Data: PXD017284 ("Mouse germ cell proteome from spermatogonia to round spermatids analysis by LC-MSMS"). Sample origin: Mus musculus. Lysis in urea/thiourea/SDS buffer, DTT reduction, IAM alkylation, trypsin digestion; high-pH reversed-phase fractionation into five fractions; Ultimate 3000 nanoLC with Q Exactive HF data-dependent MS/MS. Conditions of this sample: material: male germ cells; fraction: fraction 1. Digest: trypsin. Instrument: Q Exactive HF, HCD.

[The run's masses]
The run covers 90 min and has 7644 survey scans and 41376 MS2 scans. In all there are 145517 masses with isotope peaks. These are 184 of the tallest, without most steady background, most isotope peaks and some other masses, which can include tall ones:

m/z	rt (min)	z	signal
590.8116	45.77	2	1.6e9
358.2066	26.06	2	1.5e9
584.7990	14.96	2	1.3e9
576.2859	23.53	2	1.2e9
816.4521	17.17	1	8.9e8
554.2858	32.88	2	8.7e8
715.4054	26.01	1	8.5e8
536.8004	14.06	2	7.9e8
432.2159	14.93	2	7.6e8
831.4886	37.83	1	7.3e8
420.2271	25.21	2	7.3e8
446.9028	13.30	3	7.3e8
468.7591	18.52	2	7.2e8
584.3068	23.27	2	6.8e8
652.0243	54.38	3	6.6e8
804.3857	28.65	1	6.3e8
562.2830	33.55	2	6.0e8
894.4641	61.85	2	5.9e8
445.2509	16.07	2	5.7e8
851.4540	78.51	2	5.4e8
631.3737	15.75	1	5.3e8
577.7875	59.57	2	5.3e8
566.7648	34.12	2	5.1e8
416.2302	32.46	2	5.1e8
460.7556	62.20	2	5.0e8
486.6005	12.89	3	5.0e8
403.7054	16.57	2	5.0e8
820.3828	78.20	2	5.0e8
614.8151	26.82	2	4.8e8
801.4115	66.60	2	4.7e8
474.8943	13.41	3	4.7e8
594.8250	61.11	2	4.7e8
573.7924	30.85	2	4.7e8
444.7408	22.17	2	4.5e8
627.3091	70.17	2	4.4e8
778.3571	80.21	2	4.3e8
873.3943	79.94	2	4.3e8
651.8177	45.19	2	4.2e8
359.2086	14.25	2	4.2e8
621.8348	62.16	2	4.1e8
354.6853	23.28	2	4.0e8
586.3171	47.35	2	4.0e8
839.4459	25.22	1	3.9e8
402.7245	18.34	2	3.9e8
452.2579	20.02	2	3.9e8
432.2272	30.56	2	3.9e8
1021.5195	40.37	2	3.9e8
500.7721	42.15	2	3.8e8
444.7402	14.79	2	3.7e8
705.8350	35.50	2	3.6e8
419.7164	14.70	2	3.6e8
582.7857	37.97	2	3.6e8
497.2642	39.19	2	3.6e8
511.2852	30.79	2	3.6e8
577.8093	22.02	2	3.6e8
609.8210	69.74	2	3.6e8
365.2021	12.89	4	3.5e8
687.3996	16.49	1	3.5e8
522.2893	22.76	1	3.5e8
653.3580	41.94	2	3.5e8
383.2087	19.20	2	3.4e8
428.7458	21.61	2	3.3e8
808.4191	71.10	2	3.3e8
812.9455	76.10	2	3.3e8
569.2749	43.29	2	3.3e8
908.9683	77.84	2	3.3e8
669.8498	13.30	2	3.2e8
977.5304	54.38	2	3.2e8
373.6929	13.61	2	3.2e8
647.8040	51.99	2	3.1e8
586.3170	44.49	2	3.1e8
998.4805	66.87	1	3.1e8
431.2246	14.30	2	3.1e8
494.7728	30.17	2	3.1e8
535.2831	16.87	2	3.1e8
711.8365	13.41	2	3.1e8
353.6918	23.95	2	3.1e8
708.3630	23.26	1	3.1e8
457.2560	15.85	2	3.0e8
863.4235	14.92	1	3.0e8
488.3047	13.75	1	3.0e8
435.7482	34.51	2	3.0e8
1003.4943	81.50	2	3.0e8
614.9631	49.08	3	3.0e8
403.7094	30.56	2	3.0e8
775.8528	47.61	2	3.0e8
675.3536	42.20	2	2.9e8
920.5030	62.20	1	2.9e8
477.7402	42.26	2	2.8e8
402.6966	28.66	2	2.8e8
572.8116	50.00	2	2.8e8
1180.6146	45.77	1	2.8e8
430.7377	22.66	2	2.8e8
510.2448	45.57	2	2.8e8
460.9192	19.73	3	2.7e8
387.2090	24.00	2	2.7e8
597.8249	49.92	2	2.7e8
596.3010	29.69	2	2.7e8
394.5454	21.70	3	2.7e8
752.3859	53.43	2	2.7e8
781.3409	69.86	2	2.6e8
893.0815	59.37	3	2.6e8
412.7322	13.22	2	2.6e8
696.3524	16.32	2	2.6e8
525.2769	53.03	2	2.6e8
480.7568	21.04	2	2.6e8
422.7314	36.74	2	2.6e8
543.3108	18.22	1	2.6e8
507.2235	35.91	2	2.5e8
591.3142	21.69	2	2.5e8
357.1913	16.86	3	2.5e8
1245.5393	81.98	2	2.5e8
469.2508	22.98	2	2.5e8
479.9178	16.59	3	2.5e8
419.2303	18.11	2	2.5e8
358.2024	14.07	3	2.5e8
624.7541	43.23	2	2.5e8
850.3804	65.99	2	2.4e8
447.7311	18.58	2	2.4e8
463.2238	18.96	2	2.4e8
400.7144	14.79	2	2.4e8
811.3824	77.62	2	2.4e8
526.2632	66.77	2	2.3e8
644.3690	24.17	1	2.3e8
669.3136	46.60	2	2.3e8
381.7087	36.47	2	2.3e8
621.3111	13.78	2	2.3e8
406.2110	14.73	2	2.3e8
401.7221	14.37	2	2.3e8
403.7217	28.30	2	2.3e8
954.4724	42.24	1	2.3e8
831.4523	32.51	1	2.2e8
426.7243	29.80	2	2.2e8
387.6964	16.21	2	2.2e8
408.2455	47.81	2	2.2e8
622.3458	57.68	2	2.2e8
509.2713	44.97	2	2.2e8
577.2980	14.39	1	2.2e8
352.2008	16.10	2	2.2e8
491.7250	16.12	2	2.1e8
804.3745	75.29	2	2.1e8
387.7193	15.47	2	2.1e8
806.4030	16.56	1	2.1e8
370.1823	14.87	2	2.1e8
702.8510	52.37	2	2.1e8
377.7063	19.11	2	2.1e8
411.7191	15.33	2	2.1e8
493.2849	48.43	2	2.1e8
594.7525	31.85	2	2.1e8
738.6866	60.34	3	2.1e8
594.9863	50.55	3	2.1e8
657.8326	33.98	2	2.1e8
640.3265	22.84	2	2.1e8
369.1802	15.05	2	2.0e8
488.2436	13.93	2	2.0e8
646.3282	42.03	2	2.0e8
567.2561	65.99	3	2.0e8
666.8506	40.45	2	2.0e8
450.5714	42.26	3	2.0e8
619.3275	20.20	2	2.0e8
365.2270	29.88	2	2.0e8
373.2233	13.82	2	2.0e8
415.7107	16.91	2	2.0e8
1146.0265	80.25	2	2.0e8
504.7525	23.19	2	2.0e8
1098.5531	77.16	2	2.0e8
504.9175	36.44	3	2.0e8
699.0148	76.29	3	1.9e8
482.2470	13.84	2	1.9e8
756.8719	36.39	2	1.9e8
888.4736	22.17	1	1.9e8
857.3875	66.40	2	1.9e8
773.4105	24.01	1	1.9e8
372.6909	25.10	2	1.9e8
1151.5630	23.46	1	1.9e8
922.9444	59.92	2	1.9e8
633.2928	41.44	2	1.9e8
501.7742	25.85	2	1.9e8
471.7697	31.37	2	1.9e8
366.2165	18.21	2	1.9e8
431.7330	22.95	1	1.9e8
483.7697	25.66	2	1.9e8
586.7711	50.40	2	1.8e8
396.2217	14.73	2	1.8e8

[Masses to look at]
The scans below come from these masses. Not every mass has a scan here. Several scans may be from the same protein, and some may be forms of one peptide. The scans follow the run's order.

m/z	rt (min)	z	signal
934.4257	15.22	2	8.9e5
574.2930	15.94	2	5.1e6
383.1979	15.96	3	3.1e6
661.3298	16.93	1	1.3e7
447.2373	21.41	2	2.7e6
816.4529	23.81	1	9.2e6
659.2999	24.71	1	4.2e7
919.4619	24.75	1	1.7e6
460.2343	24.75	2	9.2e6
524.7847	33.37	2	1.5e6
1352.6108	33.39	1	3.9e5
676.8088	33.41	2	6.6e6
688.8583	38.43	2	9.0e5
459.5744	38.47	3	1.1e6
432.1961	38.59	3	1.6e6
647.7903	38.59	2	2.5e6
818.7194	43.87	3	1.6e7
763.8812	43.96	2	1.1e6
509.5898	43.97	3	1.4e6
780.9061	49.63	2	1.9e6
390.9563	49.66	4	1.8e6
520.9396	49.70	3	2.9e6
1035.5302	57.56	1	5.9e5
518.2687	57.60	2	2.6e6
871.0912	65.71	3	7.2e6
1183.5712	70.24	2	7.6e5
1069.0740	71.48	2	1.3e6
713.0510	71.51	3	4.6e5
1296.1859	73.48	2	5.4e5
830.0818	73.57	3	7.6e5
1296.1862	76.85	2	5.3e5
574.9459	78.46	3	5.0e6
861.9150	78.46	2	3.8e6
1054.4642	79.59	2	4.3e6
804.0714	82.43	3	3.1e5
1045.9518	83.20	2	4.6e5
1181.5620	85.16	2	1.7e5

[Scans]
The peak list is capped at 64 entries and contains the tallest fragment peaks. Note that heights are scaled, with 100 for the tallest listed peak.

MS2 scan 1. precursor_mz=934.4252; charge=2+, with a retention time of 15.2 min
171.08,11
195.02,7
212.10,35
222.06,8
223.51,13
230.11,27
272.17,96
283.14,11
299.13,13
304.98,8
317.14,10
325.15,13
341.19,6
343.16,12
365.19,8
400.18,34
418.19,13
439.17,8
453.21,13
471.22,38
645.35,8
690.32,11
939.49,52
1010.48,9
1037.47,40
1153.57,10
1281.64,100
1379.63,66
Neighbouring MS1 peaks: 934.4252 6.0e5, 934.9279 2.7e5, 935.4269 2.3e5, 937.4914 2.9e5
Candidate peptides:
1) STQTAPSSAPSTGQKS[Phospho]PR (prob. 90%)
Protein: Nuclear pore complex protein Nup214 (Nup214, Q80U93)
Marked peaks: 1281.64 y13-H3PO4 | 272.17 y2 | 1379.63 y13 | 939.49 y9-H3PO4 | 1037.47 y9 | 471.22 b5-H2O | 212.10 internal TQ-H2O | 400.18 b4-H2O | 230.11 internal TQ | 299.13 b3-H2O | 418.19 b4 | 343.16 internal APSS | 690.32 y13 2+ | 171.08 b2-H2O | 317.14 b3 | 439.17 y3 | 341.19 y3-H3PO4

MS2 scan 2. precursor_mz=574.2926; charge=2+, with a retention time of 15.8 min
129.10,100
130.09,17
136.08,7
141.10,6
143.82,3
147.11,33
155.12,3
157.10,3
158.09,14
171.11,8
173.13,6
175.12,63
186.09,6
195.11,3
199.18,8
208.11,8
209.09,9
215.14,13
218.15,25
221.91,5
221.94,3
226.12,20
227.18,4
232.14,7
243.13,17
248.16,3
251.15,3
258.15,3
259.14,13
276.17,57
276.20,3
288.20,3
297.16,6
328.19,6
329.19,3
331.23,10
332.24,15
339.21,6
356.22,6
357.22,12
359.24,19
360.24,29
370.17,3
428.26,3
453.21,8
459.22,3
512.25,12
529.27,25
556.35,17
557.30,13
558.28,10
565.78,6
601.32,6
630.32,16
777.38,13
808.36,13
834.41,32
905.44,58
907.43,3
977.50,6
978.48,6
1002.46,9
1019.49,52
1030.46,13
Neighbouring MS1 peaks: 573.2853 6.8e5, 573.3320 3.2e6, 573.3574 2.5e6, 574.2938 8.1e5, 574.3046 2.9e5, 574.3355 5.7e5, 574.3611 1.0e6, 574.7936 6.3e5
Candidate peptides:
1) KNAGFTPQER (prob. 99%)
Protein: DNA repair nuclease/redox regulator APEX1 (Apex1, P28352)
Marked peaks: 175.12 y1 | 905.44 y8 | 1019.49 y9 | 834.41 y7 | 529.27 y4 | 226.12 b2-NH3 | 630.32 y5 | 158.09 y1-NH3 | 777.38 y6 | 512.25 y4-NH3 | 1002.46 y9-NH3 | 601.32 b6-H2O | 297.16 b3-NH3 | 565.78 precursor-NH3 2+

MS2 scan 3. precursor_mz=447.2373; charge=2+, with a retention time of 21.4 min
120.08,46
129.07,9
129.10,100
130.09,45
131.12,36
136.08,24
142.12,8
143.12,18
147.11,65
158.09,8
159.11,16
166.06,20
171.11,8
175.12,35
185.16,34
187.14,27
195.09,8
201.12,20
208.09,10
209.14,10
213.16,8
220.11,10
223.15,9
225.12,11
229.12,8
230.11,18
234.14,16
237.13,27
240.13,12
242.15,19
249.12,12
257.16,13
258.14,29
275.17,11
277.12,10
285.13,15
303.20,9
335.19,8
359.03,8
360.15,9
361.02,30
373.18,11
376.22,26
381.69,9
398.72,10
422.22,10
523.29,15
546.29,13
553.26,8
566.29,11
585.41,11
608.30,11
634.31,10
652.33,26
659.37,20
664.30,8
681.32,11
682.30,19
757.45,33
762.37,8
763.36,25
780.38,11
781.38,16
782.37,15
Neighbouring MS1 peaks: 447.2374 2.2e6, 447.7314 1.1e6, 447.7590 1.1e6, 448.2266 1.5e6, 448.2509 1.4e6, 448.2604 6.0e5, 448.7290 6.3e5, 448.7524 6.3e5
Candidate peptides:
1) LQEFTQK (prob. 99%)
Protein: Synaptonemal complex central element protein 2 (Syce2, Q505B8)
Marked peaks: 129.10 y1-H2O | 147.11 y1 | 120.08 F immonium | 130.09 y1-NH3 | 258.14 y2-NH3 | 376.22 y3 | 652.33 y5 | 763.36 y6-NH3 | 242.15 b2 | 523.29 y4 | 225.12 b2-NH3 | 275.17 y2 | 780.38 y6 | 381.69 y6-H2O 2+ | 762.37 y6-H2O

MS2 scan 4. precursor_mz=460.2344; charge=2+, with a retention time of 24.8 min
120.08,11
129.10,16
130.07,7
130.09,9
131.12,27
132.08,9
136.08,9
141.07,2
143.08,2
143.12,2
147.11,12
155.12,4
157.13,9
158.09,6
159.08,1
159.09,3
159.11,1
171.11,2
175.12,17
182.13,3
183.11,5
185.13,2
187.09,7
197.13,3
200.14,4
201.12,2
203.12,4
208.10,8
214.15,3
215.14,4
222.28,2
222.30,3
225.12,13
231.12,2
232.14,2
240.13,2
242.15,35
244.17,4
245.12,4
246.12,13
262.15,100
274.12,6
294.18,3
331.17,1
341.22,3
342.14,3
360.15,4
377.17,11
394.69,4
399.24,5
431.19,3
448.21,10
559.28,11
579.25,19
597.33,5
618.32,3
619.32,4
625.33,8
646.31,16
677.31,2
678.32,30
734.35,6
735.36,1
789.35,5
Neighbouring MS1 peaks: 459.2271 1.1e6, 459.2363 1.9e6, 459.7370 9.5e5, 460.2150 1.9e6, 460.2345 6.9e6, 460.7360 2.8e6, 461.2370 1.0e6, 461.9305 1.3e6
Candidate peptides:
1) LQVMAN[Deamidated]SR (prob. 99%)
Protein: Lysine--tRNA ligase (Kars1, Q99MN1)
Marked peaks: 262.15 y2 | 242.15 b2 | 678.32 y6 | 579.25 y5 | 175.12 y1 | 225.12 b2-NH3 | 377.17 y3 | 448.21 y4 | 158.09 y1-NH3 | 789.35 y7-NH3 | 245.12 y2-NH3 | 360.15 y3-NH3 | 203.12 internal VM-CO | 394.69 y7-H2O 2+ | 341.22 b3 | 214.15 a2 | 431.19 y4-NH3 | 231.12 internal VM

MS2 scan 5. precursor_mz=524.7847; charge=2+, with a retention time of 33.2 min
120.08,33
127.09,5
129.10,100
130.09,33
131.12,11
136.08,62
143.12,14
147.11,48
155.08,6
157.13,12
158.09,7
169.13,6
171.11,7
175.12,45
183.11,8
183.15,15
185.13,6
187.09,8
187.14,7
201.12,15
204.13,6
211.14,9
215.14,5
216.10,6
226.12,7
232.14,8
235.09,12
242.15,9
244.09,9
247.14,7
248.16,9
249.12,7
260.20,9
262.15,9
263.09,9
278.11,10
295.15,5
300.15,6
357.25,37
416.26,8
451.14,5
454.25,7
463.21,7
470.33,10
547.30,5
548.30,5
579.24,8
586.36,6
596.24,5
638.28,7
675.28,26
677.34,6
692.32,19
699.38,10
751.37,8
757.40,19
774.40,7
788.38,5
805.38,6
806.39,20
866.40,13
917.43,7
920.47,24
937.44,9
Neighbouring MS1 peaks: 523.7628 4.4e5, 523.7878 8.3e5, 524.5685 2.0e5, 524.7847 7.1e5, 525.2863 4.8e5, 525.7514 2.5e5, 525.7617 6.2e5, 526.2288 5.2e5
Candidate peptides:
1) KYGDDLPIK (prob. 99%)
Protein: Exonuclease 3'-5' domain-containing protein 2 (Exd2, Q8VEG4)
Marked peaks: 129.10 y1-H2O | 136.08 Y immonium | 147.11 y1 | 357.25 y3 | 130.09 y1-NH3 | 920.47 y8 | 692.32 b6 | 757.40 y7 | 470.33 y4 | 260.20 y2 | 579.24 b5 | 451.14 internal YGDD
Probable second peptide in the scan: LADINYEGR, 2+, precursor 525.76. Ions: 175.12 y1 | 185.13 b2 | 232.14 y2 | 300.15 b3 | 638.28 y5 | 751.37 y6 | 866.40 y7 | 937.44 y8

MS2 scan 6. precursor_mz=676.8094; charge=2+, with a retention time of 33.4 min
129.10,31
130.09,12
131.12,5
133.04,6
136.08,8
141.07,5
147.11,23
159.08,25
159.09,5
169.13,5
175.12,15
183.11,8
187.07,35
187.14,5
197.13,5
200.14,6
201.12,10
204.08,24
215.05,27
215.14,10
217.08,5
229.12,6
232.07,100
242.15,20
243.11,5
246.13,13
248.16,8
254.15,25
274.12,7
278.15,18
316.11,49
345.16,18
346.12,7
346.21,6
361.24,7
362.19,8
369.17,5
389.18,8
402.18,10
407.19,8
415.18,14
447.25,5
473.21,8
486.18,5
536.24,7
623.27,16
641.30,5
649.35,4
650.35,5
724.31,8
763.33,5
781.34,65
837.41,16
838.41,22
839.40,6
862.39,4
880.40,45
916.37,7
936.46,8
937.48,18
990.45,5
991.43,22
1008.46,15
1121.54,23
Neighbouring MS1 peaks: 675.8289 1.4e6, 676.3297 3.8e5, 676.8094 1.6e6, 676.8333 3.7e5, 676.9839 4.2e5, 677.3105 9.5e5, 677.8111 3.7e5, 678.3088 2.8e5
Candidate peptides:
1) AC[Carbamidomethyl]LQVGTSEEMK (prob. 99%)
Protein: Nuclear pore complex protein Nup214 (Nup214, Q80U93)
Marked peaks: 232.07 b2 | 781.34 y7 | 880.40 y8 | 129.10 y1-H2O | 159.08 internal GT | 204.08 a2 | 1121.54 y10 | 147.11 y1 | 991.43 y9-NH3 | 242.15 internal LQ | 345.16 b3 | 278.15 y2 | 623.27 y5 | 1008.46 y9 | 246.13 internal C[Carbamidomethyl]L-CO | 130.09 y1-NH3 | 402.18 internal C[Carbamidomethyl]LQ | 407.19 y3 | 473.21 b4 | 389.18 y3-H2O | 724.31 y6 | 536.24 y4 | 346.12 internal SEE | 274.12 internal C[Carbamidomethyl]L | 133.04 C(cam) immonium | 141.07 internal GT-H2O | 763.33 y7-H2O | 990.45 y9-H2O | 217.08 internal SE | 862.39 y8-H2O
Probable second peptide in the scan: DAEVVGMTTTGAAK, 2+, precursor 675.83. Ions: 187.07 b2 | 316.11 b3 | 346.21 y4 | 415.18 b4 | 447.25 y5 | 649.35 y7 | 837.41 y9

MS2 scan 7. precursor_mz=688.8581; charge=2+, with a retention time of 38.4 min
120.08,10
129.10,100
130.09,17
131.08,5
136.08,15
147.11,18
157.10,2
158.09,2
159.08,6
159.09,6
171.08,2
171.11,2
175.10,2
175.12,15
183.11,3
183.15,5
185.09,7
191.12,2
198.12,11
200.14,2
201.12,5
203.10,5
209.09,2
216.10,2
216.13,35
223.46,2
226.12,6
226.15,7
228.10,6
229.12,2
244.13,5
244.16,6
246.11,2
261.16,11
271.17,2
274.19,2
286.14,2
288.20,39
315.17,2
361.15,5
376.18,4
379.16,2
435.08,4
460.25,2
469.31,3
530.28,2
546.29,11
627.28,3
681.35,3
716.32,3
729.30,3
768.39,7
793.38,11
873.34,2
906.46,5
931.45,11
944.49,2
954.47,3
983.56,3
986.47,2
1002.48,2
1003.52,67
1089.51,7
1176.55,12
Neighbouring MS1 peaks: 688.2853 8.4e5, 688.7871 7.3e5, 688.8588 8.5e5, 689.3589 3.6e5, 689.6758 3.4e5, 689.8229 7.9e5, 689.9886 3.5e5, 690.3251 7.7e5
Candidate peptides:
1) SASKPIGFEGDLR (prob. 99%)
Protein: Actin-related protein 8 (Actr8, Q8R2S9)
Marked peaks: 1003.52 y9 | 288.20 y2 | 175.12 y1 | 793.38 y7 | 120.08 F immonium | 1089.51 b11 | 159.08 b2 | 228.10 b3-H2O | 131.08 a2 | 906.46 y8 | 271.17 y2-NH3 | 246.11 b3 | 460.25 y4 | 158.09 y1-NH3

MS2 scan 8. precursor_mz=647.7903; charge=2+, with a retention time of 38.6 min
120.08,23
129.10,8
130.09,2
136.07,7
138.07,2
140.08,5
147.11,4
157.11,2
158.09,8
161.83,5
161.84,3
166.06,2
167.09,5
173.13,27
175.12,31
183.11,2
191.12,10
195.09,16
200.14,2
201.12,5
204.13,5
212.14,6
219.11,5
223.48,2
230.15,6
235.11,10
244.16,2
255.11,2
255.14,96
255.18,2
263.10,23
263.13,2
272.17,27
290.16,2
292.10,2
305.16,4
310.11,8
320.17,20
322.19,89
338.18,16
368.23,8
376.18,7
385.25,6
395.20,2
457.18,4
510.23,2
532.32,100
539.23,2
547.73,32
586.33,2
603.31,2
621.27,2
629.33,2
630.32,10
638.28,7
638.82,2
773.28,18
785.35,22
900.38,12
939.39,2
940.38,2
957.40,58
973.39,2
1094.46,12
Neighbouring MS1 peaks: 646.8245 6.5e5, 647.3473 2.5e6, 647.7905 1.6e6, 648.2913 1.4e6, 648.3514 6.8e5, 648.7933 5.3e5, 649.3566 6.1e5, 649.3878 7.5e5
Candidate peptides:
1) SIHGDFSNDFR (prob. 99%)
Protein: Integrator complex subunit 9 (Ints9, Q8K114)
Marked peaks: 322.19 y2 | 957.40 y8 | 547.73 y9 2+ | 175.12 y1 | 173.13 a2 | 120.08 F immonium | 263.10 internal DF | 785.35 y6 | 320.17 b3-H2O | 338.18 b3 | 195.09 internal HG | 1094.46 y9 | 900.38 y7 | 235.11 internal FS | 158.09 y1-NH3 | 310.11 internal HGD | 638.28 y5 | 201.12 b2 | 167.09 internal HG-CO | 457.18 internal HGDF | 305.16 y2-NH3 | 510.23 b5 | 157.11 y1-H2O | 183.11 b2-H2O | 939.39 y8-H2O | 395.20 b4 | 940.38 y8-NH3 | 973.39 b9

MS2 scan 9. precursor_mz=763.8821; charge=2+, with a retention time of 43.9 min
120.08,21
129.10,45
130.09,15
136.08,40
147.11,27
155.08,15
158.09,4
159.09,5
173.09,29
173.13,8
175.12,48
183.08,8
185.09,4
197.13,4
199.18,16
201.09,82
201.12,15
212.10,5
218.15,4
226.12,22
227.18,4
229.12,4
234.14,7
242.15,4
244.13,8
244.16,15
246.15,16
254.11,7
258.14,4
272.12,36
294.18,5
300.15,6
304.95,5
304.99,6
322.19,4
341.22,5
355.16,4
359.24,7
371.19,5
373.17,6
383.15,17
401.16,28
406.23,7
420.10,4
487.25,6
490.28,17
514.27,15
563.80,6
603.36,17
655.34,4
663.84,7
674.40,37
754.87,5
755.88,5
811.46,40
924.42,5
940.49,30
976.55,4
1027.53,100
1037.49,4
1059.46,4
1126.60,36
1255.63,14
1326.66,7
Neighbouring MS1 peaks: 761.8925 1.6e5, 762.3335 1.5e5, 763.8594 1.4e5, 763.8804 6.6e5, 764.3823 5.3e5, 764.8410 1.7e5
Candidate peptides:
1) EAAEVSEHAIMLAR (prob. 99%)
Protein: HEAT repeat-containing protein 5A (Heatr5a, Q5PRF0)
Marked peaks: 1027.53 y9 | 201.09 b2 | 175.12 y1 | 811.46 y7 | 674.40 y6 | 1126.60 y10 | 272.12 b3 | 940.49 y8 | 173.09 a2 | 401.16 b4 | 603.36 y5 | 490.28 y4 | 383.15 b4-H2O | 246.15 y2 | 514.27 y9 2+ | 201.12 internal EV-CO | 1255.63 y11 | 244.13 a3 | 183.08 b2-H2O | 254.11 b3-H2O | 663.84 y12 2+ | 359.24 y3 | 406.23 y7 2+ | 300.15 internal AEV | 563.80 y10 2+ | 373.17 a4 | 371.19 internal AAEV | 754.87 precursor-H2O 2+ | 655.34 y12-NH3 2+ | 229.12 internal EV | 158.09 y1-NH3 | 322.19 internal HAI | 1037.49 b10

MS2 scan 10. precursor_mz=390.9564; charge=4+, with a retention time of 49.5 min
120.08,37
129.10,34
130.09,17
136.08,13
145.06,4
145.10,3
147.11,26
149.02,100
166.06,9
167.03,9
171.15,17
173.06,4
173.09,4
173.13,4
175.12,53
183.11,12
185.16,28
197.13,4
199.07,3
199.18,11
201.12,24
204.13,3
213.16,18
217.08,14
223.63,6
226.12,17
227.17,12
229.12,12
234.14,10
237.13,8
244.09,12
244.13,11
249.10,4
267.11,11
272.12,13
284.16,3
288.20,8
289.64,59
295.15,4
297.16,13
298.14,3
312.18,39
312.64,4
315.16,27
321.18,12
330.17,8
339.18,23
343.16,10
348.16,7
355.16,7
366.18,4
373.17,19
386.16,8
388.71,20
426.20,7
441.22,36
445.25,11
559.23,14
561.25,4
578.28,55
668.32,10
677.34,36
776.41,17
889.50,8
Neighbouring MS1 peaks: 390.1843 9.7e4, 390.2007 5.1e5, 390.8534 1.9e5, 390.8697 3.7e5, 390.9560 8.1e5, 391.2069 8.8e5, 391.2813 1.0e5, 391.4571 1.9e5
Candidate peptides:
1) AN[Deamidated]GVTDLLVVHEHR (prob. 98%)
Protein: U3 small nucleolar ribonucleoprotein protein IMP4 (Imp4, Q8VHZ7)
Marked peaks: 289.64 y4 2+ | 578.28 y4 | 175.12 y1 | 312.18 y2 | 441.22 y3 | 677.34 y5 | 315.16 a4 | 339.18 y5 2+ | 388.71 y6 2+ | 373.17 internal N[Deamidated]GVT | 776.41 y6 | 559.23 b6 | 272.12 internal N[Deamidated]GV | 244.09 b3 | 445.25 y7 2+ | 343.16 b4 | 889.50 y7 | 330.17 y5-H2O 2+ | 426.20 b5-H2O | 348.16 internal VHE-H2O | 295.15 y2-NH3 | 366.18 internal VHE | 561.25 y4-NH3

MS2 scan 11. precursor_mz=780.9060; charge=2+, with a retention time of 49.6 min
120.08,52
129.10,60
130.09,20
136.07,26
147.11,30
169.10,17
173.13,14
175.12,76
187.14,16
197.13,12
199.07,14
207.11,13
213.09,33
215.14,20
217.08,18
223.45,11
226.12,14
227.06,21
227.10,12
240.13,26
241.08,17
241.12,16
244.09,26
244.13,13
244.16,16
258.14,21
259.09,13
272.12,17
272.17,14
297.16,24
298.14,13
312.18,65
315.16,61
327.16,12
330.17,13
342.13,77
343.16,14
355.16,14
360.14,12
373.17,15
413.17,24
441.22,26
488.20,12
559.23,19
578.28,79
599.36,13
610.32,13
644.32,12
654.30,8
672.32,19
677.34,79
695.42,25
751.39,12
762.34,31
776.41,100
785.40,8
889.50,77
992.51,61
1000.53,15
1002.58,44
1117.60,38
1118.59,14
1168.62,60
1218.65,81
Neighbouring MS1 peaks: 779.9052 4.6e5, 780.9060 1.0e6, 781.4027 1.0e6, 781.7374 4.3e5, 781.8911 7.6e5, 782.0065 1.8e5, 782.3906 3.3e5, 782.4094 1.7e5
The same neutral mass as scan 10, in a different charge state and at about the same time. Shared peaks include that scan's b6, y1, y2, y3, y4, y5, y6 and y7.
Candidate peptides:
1) AN[Deamidated]GVTDLLVVHEHR (prob. 95%)
Protein: U3 small nucleolar ribonucleoprotein protein IMP4 (Imp4, Q8VHZ7)
Marked peaks: 776.41 y6 | 1218.65 y10 | 677.34 y5 | 578.28 y4 | 889.50 y7 | 175.12 y1 | 312.18 y2 | 315.16 a4 | 1002.58 y8 | 1117.60 y9 | 441.22 y3 | 244.09 b3 | 240.13 internal GVT-H2O | 258.14 internal GVT | 227.06 b3-NH3 | 559.23 b6 | 672.32 b7 | 217.08 internal TD | 272.12 internal N[Deamidated]GV | 373.17 internal N[Deamidated]GVT | 199.07 internal TD-H2O | 343.16 b4 | 330.17 internal TDL | 644.32 a7 | 785.40 b8 | 654.30 b7-H2O

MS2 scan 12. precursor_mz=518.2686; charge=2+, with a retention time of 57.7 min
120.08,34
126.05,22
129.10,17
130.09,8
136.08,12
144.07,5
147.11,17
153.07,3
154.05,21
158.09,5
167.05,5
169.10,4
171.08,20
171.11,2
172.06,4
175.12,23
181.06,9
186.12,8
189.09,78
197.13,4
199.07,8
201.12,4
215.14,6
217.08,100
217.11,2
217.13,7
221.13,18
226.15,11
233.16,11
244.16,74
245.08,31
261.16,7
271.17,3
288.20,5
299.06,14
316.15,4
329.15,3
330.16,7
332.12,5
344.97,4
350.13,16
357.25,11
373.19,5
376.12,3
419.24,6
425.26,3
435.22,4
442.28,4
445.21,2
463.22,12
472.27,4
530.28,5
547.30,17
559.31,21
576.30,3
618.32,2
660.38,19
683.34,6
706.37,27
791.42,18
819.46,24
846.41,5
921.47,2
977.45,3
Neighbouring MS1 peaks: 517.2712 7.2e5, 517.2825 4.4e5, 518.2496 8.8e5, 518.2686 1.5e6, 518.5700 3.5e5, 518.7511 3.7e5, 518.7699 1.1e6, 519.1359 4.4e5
Candidate peptides:
1) SELFSDLPK (prob. 99%)
Protein: Probable arginine--tRNA ligase, mitochondrial (Rars2, Q3U186)
Marked peaks: 217.08 b2 | 189.09 a2 | 244.16 y2 | 120.08 F immonium | 706.37 y6 | 819.46 y7 | 559.31 y5 | 147.11 y1 | 129.10 y1-H2O | 350.13 internal FSD | 463.22 internal LFSD | 226.15 y2-H2O | 357.25 y3 | 233.16 internal LF-CO | 130.09 y1-NH3 | 199.07 b2-H2O | 261.16 internal LF | 330.16 b3 | 332.12 internal FSD-H2O | 316.15 internal SDL | 472.27 y4
Probable second peptide in the scan: TFNVDMYEEIHR, 3+, precursor 518.57. Ions: 175.12 y1 | 425.26 y3 | 683.34 y5 | 846.41 y6 | 977.45 y7

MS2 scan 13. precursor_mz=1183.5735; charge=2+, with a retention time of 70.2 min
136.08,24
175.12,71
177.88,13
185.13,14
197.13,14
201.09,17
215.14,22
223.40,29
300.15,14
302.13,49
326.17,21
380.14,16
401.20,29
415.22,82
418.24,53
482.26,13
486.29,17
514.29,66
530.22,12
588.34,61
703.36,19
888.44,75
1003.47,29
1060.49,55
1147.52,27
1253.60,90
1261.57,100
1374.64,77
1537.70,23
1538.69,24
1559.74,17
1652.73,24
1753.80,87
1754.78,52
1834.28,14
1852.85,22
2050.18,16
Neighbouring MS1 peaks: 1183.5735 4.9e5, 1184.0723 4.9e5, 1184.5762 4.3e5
Candidate peptides:
1) LTEAVVTDYLNSGN[Deamidated]ANDAVSGVR (prob. 95%)
Protein: Eukaryotic translation initiation factor 4 gamma 2 (Eif4g2, Q62448)
Marked peaks: 1261.57 y13 | 1753.80 y17 | 415.22 b4 | 1374.64 y14 | 888.44 y9 | 175.12 y1 | 514.29 b5 | 588.34 y6 | 1060.49 y11 | 418.24 y4 | 302.13 internal TEA | 401.20 internal TEAV | 1003.47 y10 | 1147.52 y12 | 1538.69 y15 13C | 1652.73 y16 | 136.08 Y immonium | 1537.70 y15 | 1852.85 y18 | 215.14 b2 | 326.17 b3-H2O | 703.36 y7 | 201.09 internal EA | 486.29 a5 | 300.15 internal EAV | 197.13 b2-H2O

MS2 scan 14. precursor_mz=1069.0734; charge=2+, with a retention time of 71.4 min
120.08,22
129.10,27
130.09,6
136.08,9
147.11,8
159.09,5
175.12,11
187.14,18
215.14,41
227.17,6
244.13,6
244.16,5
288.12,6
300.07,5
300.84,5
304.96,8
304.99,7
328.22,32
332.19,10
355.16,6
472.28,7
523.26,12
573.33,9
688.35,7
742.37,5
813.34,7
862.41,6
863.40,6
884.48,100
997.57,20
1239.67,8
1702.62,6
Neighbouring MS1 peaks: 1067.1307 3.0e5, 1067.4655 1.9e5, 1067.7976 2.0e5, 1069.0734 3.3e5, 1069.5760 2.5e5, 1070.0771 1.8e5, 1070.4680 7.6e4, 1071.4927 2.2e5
Candidate peptides:
1) TILLQEEANQIPVDQLGQK (prob. 99%)
Protein: Ubiquitin carboxyl-terminal hydrolase 40 (Usp40, Q8BWR4)
Marked peaks: 884.48 y8 | 215.14 b2 | 328.22 b3 | 129.10 y1-H2O | 997.57 y9 | 187.14 a2 | 332.19 y3 | 573.33 y5 | 1239.67 y11 | 147.11 y1 | 688.35 y6 | 130.09 y1-NH3 | 227.17 internal IL

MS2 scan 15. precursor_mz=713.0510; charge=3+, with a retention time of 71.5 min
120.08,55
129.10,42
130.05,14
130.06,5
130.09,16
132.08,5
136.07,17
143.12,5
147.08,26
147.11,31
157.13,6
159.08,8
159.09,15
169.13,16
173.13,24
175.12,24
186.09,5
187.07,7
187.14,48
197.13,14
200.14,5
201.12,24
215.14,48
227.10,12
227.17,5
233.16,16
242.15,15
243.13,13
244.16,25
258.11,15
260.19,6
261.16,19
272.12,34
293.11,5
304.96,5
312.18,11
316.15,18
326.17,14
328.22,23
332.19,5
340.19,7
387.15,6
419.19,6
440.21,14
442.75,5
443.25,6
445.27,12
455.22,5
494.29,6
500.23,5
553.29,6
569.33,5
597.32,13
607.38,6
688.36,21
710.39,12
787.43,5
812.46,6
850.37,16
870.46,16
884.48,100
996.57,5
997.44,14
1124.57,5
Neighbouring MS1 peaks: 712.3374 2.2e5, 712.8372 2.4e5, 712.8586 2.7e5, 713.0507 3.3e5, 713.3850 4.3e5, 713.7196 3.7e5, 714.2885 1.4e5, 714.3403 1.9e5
Same neutral mass as scan 14, in a different charge state and at about the same time. The peaks in common include that scan's b2, b3, y1, y3, y6 and y8.
Candidate peptides:
1) TILLQEEANQIPVDQLGQK (prob. 90%)
Protein: Ubiquitin carboxyl-terminal hydrolase 40 (Usp40, Q8BWR4)
Marked peaks: 884.48 y8 | 187.14 a2 | 215.14 b2 | 129.10 y1-H2O | 147.11 y1 | 328.22 b3 | 688.36 y6 | 130.09 y1-NH3 | 197.13 b2-H2O | 440.21 internal PVDQ | 445.27 y4 | 553.29 internal PVDQL | 443.25 y8 2+ 13C | 387.15 internal QEE | 442.75 y8 2+ | 787.43 y7 | 332.19 y3

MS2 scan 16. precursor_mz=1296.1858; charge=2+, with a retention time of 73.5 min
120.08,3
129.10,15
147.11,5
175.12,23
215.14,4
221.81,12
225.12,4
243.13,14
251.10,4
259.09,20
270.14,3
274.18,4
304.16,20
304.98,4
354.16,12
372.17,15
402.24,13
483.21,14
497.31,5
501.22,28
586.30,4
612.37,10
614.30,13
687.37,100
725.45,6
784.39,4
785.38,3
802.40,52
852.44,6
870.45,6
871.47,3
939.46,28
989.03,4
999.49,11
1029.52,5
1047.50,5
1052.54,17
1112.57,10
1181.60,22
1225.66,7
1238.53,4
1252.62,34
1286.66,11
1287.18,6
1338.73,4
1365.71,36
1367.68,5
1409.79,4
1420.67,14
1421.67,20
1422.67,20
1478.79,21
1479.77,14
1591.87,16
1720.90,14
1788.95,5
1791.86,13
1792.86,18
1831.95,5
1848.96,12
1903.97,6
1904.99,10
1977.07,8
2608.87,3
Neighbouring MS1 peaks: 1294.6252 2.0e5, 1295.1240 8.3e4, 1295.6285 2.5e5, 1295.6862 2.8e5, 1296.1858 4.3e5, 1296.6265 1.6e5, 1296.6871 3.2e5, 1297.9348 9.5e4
Candidate peptides:
1) EIEELKQELILAEIHN[Deamidated]GVEQVR as its M+1 isotope (prob. 90%)
Protein: Aminoacyl tRNA synthase complex-interacting multifunctional protein 1 (Aimp1, P31230)
Marked peaks: 687.37 y6 | 802.40 y7 | 1365.71 y12 | 1252.62 y11 | 939.46 y8 | 501.22 b4 | 175.12 y1 | 1478.79 y13 | 259.09 internal EE | 1052.54 y9 | 1591.87 y14 | 372.17 b3 | 1720.90 y15 | 483.21 b4-H2O | 243.13 b2 | 402.24 y3 | 614.30 b5 | 354.16 b3-H2O | 1848.96 y16 | 999.49 b8 | 1286.66 precursor-H2O 2+ | 1112.57 b9 | 1904.99 b16 13C | 1977.07 y17 | 1225.66 b10 | 870.45 b7 | 1903.97 b16 | 1287.18 precursor-NH3 2+ | 852.44 b7-H2O | 1831.95 y16-NH3 | 1788.95 b15 | 274.18 y2 | 784.39 y7-H2O | 1409.79 b12 | 1338.73 b11 | 989.03 y17 2+ | 586.30 a5 | 215.14 a2 | 225.12 b2-H2O | 785.38 y7-NH3

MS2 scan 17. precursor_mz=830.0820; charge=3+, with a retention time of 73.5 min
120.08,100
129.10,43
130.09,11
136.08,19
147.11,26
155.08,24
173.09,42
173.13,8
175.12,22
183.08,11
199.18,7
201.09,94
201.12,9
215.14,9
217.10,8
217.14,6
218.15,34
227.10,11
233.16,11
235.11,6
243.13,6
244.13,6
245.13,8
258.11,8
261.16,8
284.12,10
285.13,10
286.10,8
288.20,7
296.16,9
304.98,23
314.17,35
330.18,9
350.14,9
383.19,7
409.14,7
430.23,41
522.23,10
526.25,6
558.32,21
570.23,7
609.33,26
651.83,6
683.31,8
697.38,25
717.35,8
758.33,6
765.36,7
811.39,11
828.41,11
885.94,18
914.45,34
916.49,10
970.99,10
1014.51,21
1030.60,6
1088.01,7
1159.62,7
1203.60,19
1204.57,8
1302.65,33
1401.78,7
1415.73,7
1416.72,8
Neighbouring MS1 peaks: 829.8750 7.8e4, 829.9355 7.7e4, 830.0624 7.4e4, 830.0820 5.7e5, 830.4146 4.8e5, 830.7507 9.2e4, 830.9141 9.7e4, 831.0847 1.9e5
Candidate peptides:
1) EALFSLGPEELGSLEDKDKPDAK (prob. 99%)
Protein: Ubiquitin carboxyl-terminal hydrolase 40 (Usp40, Q8BWR4)
Marked peaks: 120.08 F immonium | 201.09 b2 | 129.10 y1-H2O | 173.09 a2 | 430.23 y4 | 314.17 b3 | 218.15 y2 | 914.45 y17 2+ | 1302.65 y12 | 147.11 y1 | 155.08 internal GP | 558.32 y5 | 1014.51 y19 2+ | 885.94 y16 2+ | 183.08 b2-H2O | 227.10 internal PE | 130.09 y1-NH3 | 233.16 internal LF-CO | 828.41 y15-H2O 2+ | 916.49 y8 | 970.99 y18 2+ | 284.12 internal GPE | 215.14 internal EL-CO | 296.16 b3-H2O | 201.12 y2-NH3 | 1416.72 y13 13C | 261.16 internal LF | 217.10 internal FS-H2O | 1415.73 y13 | 526.25 internal PEELG | 243.13 internal EL | 244.13 internal DK | 235.11 internal FS | 651.83 y12 2+

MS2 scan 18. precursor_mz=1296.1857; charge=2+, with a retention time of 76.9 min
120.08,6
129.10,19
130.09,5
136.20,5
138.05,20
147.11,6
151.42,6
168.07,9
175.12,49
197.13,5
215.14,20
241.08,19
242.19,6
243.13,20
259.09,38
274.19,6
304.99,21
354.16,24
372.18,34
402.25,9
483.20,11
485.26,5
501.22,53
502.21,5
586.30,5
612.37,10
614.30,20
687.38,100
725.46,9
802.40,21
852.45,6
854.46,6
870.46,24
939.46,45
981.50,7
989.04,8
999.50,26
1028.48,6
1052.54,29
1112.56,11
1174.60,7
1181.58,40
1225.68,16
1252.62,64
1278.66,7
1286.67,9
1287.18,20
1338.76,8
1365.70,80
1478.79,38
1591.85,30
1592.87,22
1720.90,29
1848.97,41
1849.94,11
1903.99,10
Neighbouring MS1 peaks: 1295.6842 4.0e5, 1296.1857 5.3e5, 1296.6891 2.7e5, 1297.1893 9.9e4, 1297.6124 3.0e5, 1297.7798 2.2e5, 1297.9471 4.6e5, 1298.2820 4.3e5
Candidate peptides:
1) EIEELKQELILAEIHN[Deamidated]GVEQVR as its M+1 isotope (prob. 90%)
Protein: Aminoacyl tRNA synthase complex-interacting multifunctional protein 1 (Aimp1, P31230)
Marked peaks: 687.38 y6 | 1365.70 y12 | 1252.62 y11 | 501.22 b4 | 175.12 y1 | 939.46 y8 | 1848.97 y16 | 1181.58 y10 | 259.09 internal EE | 1478.79 y13 | 372.18 b3 | 1591.85 y14 | 1720.90 y15 | 1052.54 y9 | 999.50 b8 | 354.16 b3-H2O | 870.46 b7 | 802.40 y7 | 243.13 b2 | 614.30 b5 | 1287.18 precursor-NH3 2+ | 215.14 a2 | 241.08 internal EE-H2O | 1225.68 b10 | 1112.56 b9 | 483.20 b4-H2O | 1903.99 b16 | 1286.67 precursor-H2O 2+ | 402.25 y3 | 989.04 y17 2+ | 1338.76 b11 | 1174.60 y20 2+ | 852.45 b7-H2O | 274.19 y2 | 485.26 internal IEEL | 586.30 a5

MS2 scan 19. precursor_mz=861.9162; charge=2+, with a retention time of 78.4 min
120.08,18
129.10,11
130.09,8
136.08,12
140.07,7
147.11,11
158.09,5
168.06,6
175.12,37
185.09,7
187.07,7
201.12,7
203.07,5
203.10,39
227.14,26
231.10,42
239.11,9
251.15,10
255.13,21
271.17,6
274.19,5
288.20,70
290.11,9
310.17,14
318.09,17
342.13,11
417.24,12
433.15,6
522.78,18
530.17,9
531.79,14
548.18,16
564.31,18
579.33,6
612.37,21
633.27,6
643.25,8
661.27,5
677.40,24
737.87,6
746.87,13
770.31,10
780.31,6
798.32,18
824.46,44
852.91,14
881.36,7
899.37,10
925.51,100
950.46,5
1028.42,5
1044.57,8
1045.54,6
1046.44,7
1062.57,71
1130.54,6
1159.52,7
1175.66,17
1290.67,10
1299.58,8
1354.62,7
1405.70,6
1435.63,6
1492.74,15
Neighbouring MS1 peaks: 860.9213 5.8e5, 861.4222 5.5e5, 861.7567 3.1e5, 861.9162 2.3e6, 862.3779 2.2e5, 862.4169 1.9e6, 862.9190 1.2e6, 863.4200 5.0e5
Candidate peptides:
1) TESDDLHTFLFEIR (prob. 99%)
Protein: Nuclear pore complex protein Nup214 (Nup214, Q80U93)
Marked peaks: 925.51 y7 | 1062.57 y8 | 288.20 y2 | 824.46 y6 | 231.10 b2 | 203.10 a2 | 175.12 y1 | 677.40 y5 | 120.08 F immonium | 522.78 y8-H2O 2+ | 798.32 b7 | 564.31 y4 | 1175.66 y9 | 318.09 internal SDD | 548.18 b5 | 1492.74 y12 | 531.79 y8 2+ | 852.91 precursor-H2O 2+ | 746.87 y12 2+ | 417.24 y3 | 899.37 b8 | 251.15 internal LH | 1290.67 y10 | 239.11 internal HT | 530.17 b5-H2O | 1044.57 y8-H2O | 643.25 b6-H2O | 1159.52 b10 | 1046.44 b9 | 881.36 b8-H2O | 780.31 b7-H2O | 737.87 y12-H2O 2+ | 1435.63 b12 | 271.17 y2-NH3 | 1405.70 y11 | 633.27 a6 | 433.15 b4 | 1045.54 y8-NH3 | 579.33 y9-H2O 2+ | 1028.42 b9-H2O | 158.09 y1-NH3 | 661.27 b6 | 203.07 internal SD

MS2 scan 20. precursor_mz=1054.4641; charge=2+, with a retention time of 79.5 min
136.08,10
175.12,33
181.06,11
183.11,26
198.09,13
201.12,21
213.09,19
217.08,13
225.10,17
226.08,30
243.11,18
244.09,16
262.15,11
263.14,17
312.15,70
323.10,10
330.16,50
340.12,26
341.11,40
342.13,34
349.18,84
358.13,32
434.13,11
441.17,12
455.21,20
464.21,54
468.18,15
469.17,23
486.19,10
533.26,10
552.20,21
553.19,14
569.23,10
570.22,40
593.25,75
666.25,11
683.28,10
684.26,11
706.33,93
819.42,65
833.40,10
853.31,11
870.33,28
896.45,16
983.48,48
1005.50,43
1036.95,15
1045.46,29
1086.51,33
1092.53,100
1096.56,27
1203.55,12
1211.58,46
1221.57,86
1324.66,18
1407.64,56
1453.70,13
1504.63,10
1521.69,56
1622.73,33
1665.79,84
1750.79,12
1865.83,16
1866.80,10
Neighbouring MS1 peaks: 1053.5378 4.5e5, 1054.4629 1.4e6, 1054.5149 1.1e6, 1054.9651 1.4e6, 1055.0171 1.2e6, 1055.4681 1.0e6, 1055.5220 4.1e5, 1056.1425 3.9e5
Candidate peptides:
1) QNDQTNWESWLLEDSSR (prob. 99%)
Protein: Nuclear pore complex protein Nup214 (Nup214, Q80U93)
Marked peaks: 1092.53 y9 | 706.33 y6 | 1221.57 y10 | 349.18 y3 | 593.25 y5 | 819.42 y7 | 1521.69 y12 | 1407.64 y11 | 464.21 y4 | 1005.50 y8 | 341.11 b3-NH3 | 1622.73 y13 | 175.12 y1 | 358.13 b3 | 226.08 b2-NH3 | 1045.46 precursor-H2O 2+ | 870.33 b7-NH3 | 340.12 b3-H2O | 469.17 b4-NH3 | 243.11 b2 | 225.10 b2-H2O | 244.09 internal DQ | 1865.83 y15 | 468.18 b4-H2O | 217.08 internal ES | 1203.55 y10-H2O | 1750.79 y14 | 262.15 y2 | 684.26 b6-NH3 | 486.19 b4 | 569.23 b5-H2O

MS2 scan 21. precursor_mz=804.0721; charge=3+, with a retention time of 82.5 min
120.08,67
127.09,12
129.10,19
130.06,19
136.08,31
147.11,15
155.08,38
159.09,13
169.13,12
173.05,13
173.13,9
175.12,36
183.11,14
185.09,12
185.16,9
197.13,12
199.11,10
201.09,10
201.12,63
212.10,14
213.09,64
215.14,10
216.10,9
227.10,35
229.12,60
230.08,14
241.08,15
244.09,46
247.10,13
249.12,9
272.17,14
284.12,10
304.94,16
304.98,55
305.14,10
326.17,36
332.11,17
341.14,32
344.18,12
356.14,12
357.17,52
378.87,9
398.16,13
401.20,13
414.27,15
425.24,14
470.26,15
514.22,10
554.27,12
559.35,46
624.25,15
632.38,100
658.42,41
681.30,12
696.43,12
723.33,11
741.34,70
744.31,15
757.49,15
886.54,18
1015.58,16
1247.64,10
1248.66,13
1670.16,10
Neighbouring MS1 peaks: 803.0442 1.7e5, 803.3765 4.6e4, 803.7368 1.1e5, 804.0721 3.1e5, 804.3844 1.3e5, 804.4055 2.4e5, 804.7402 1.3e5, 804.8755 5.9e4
Candidate peptides:
1) EVPDLPEEPSETAEEVVTVALR as its M+1 isotope (prob. 90%)
Protein: UBX domain-containing protein 8 (Ubxn8, Q9QZ49)
Marked peaks: 201.12 a2 | 229.12 b2 | 559.35 y5 | 658.42 y6 | 175.12 y1 | 326.17 b3 | 886.54 y8 | 1015.58 y9 | 757.49 y7 | 425.24 internal VPDL | 681.30 internal PDLPEE | 554.27 b5 | 356.14 internal PEE

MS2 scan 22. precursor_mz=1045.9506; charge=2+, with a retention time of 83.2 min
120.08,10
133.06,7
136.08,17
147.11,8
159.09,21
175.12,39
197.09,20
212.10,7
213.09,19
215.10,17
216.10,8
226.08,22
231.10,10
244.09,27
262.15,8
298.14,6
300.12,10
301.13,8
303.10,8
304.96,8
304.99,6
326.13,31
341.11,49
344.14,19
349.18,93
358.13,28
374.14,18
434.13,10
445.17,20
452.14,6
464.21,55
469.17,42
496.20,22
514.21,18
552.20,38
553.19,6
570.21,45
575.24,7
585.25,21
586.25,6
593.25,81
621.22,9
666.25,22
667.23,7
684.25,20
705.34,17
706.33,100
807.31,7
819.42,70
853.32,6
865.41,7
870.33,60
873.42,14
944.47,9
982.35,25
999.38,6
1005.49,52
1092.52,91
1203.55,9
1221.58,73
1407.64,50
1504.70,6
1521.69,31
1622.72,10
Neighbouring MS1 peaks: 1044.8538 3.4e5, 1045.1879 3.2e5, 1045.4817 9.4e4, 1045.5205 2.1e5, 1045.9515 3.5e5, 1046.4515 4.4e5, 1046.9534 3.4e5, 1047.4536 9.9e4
Against scan 20, the neutral mass is about 17.03 Da lighter. Recurring here: that scan's y5, y6, y7, y8, y9, y10, y11 and y12. Shifted by that mass: scan 20's b2 to 226.08, b3 to 341.11, b4 to 469.17.
Candidate peptides:
1) [Gln->pyro-Glu]-QNDQTNWESWLLEDSSR (prob. 99%)
Protein: Nuclear pore complex protein Nup214 (Nup214, Q80U93)
Marked peaks: 706.33 y6 | 349.18 y3 | 1092.52 y9 | 593.25 y5 | 1221.58 y10 | 819.42 y7 | 870.33 b7 | 464.21 y4 | 1005.49 y8 | 1407.64 y11 | 341.11 b3 | 570.21 b5 | 469.17 b4 | 175.12 y1 | 552.20 b5-H2O | 1521.69 y12 | 358.13 internal NDQ | 244.09 internal DQ | 982.35 b8-NH3 | 666.25 b6-H2O | 226.08 b2 | 159.09 W immonium | 684.25 b6 | 1203.55 y10-H2O | 216.10 internal TN | 262.15 y2 | 301.13 internal NW | 575.24 y5-H2O | 667.23 b6-NH3 | 999.38 b8 | 452.14 b4-NH3

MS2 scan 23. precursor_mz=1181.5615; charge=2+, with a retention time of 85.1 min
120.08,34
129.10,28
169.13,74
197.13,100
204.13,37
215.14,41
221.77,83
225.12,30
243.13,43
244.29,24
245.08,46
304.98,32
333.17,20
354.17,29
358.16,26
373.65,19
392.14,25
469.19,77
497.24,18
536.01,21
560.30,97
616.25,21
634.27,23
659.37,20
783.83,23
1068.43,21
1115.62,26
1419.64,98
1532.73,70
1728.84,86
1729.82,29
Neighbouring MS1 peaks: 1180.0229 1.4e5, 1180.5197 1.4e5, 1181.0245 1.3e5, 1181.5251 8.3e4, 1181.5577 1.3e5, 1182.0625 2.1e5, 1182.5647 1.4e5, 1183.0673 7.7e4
Candidate peptides:
1) ELEDFPVLGIDC[Carbamidomethyl]EWVNLEGK (prob. 90%)
Protein: Exonuclease 3'-5' domain-containing protein 2 (Exd2, Q8VEG4)
Marked peaks: 197.13 internal PV | 1419.64 y12 | 560.30 y5 | 1728.84 y15 | 469.19 b4-H2O | 169.13 internal PV-CO | 1532.73 y13 | 245.08 internal ED | 243.13 b2 | 215.14 a2 | 204.13 y2 | 120.08 F immonium | 225.12 b2-H2O | 354.17 b3-H2O | 129.10 y1-H2O | 358.16 internal LED | 392.14 internal EDF | 634.27 b5 | 616.25 b5-H2O | 659.37 y6 | 333.17 y3

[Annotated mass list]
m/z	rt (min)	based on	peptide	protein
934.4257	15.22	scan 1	STQTAPSSAPSTGQKS[Phospho]PR	Nup214
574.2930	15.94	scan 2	KNAGFTPQER	Apex1
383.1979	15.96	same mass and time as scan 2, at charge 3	KNAGFTPQER	Apex1
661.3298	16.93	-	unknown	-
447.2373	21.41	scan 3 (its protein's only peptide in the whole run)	LQEFTQK	Syce2 (rests on one peptide)
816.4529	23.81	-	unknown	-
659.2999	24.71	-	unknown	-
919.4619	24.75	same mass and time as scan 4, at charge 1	LQVMAN[Deamidated]SR	Kars1
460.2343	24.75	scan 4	LQVMAN[Deamidated]SR	Kars1
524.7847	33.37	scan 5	KYGDDLPIK	Exd2
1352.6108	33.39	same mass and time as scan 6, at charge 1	AC[Carbamidomethyl]LQVGTSEEMK	Nup214
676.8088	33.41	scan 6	AC[Carbamidomethyl]LQVGTSEEMK	Nup214
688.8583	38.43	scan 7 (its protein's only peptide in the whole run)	SASKPIGFEGDLR	Actr8 (rests on one peptide)
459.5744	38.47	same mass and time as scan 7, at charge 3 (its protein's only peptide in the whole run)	SASKPIGFEGDLR	Actr8 (rests on one peptide)
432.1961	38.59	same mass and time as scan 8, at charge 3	SIHGDFSNDFR	Ints9
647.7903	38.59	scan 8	SIHGDFSNDFR	Ints9
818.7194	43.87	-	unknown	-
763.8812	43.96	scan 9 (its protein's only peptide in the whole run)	EAAEVSEHAIMLAR	Heatr5a (rests on one peptide)
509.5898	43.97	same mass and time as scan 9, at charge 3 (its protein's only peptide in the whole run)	EAAEVSEHAIMLAR	Heatr5a (rests on one peptide)
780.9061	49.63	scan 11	AN[Deamidated]GVTDLLVVHEHR	Imp4
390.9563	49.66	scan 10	AN[Deamidated]GVTDLLVVHEHR	Imp4
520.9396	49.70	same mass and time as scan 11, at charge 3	AN[Deamidated]GVTDLLVVHEHR	Imp4
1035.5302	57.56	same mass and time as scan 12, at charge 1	SELFSDLPK	Rars2
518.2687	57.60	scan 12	SELFSDLPK	Rars2
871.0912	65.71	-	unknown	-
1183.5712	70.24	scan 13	LTEAVVTDYLNSGN[Deamidated]ANDAVSGVR	Eif4g2
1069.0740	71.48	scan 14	TILLQEEANQIPVDQLGQK	Usp40
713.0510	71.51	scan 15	TILLQEEANQIPVDQLGQK	Usp40
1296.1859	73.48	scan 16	EIEELKQELILAEIHN[Deamidated]GVEQVR as its M+1 isotope	Aimp1
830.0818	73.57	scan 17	EALFSLGPEELGSLEDKDKPDAK	Usp40
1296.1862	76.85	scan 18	EIEELKQELILAEIHN[Deamidated]GVEQVR as its M+1 isotope	Aimp1
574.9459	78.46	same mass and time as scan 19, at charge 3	TESDDLHTFLFEIR	Nup214
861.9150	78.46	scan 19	TESDDLHTFLFEIR	Nup214
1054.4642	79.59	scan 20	QNDQTNWESWLLEDSSR	Nup214
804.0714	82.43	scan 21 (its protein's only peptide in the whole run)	EVPDLPEEPSETAEEVVTVALR as its M+1 isotope	Ubxn8 (rests on one peptide)
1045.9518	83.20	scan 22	[Gln->pyro-Glu]-QNDQTNWESWLLEDSSR	Nup214
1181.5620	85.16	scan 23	ELEDFPVLGIDC[Carbamidomethyl]EWVNLEGK	Exd2

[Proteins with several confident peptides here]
- Scans 1, 6, 19, 20 and 22: 4 peptides of Nuclear pore complex protein Nup214 (Nup214, Q80U93). These scans cover residues 332-348, 645-662, 721-732 and 736-749 of its 2085 residues.
- Scans 5 and 23: 2 peptides of Exonuclease 3'-5' domain-containing protein 2 (Exd2, Q8VEG4). These scans cover residues 127-146 and 640-648 of its 650 residues.
- Scans 14, 15 and 17: 2 peptides of Ubiquitin carboxyl-terminal hydrolase 40 (Usp40, Q8BWR4). These scans cover residues 67-89 and 350-368 of its 1235 residues.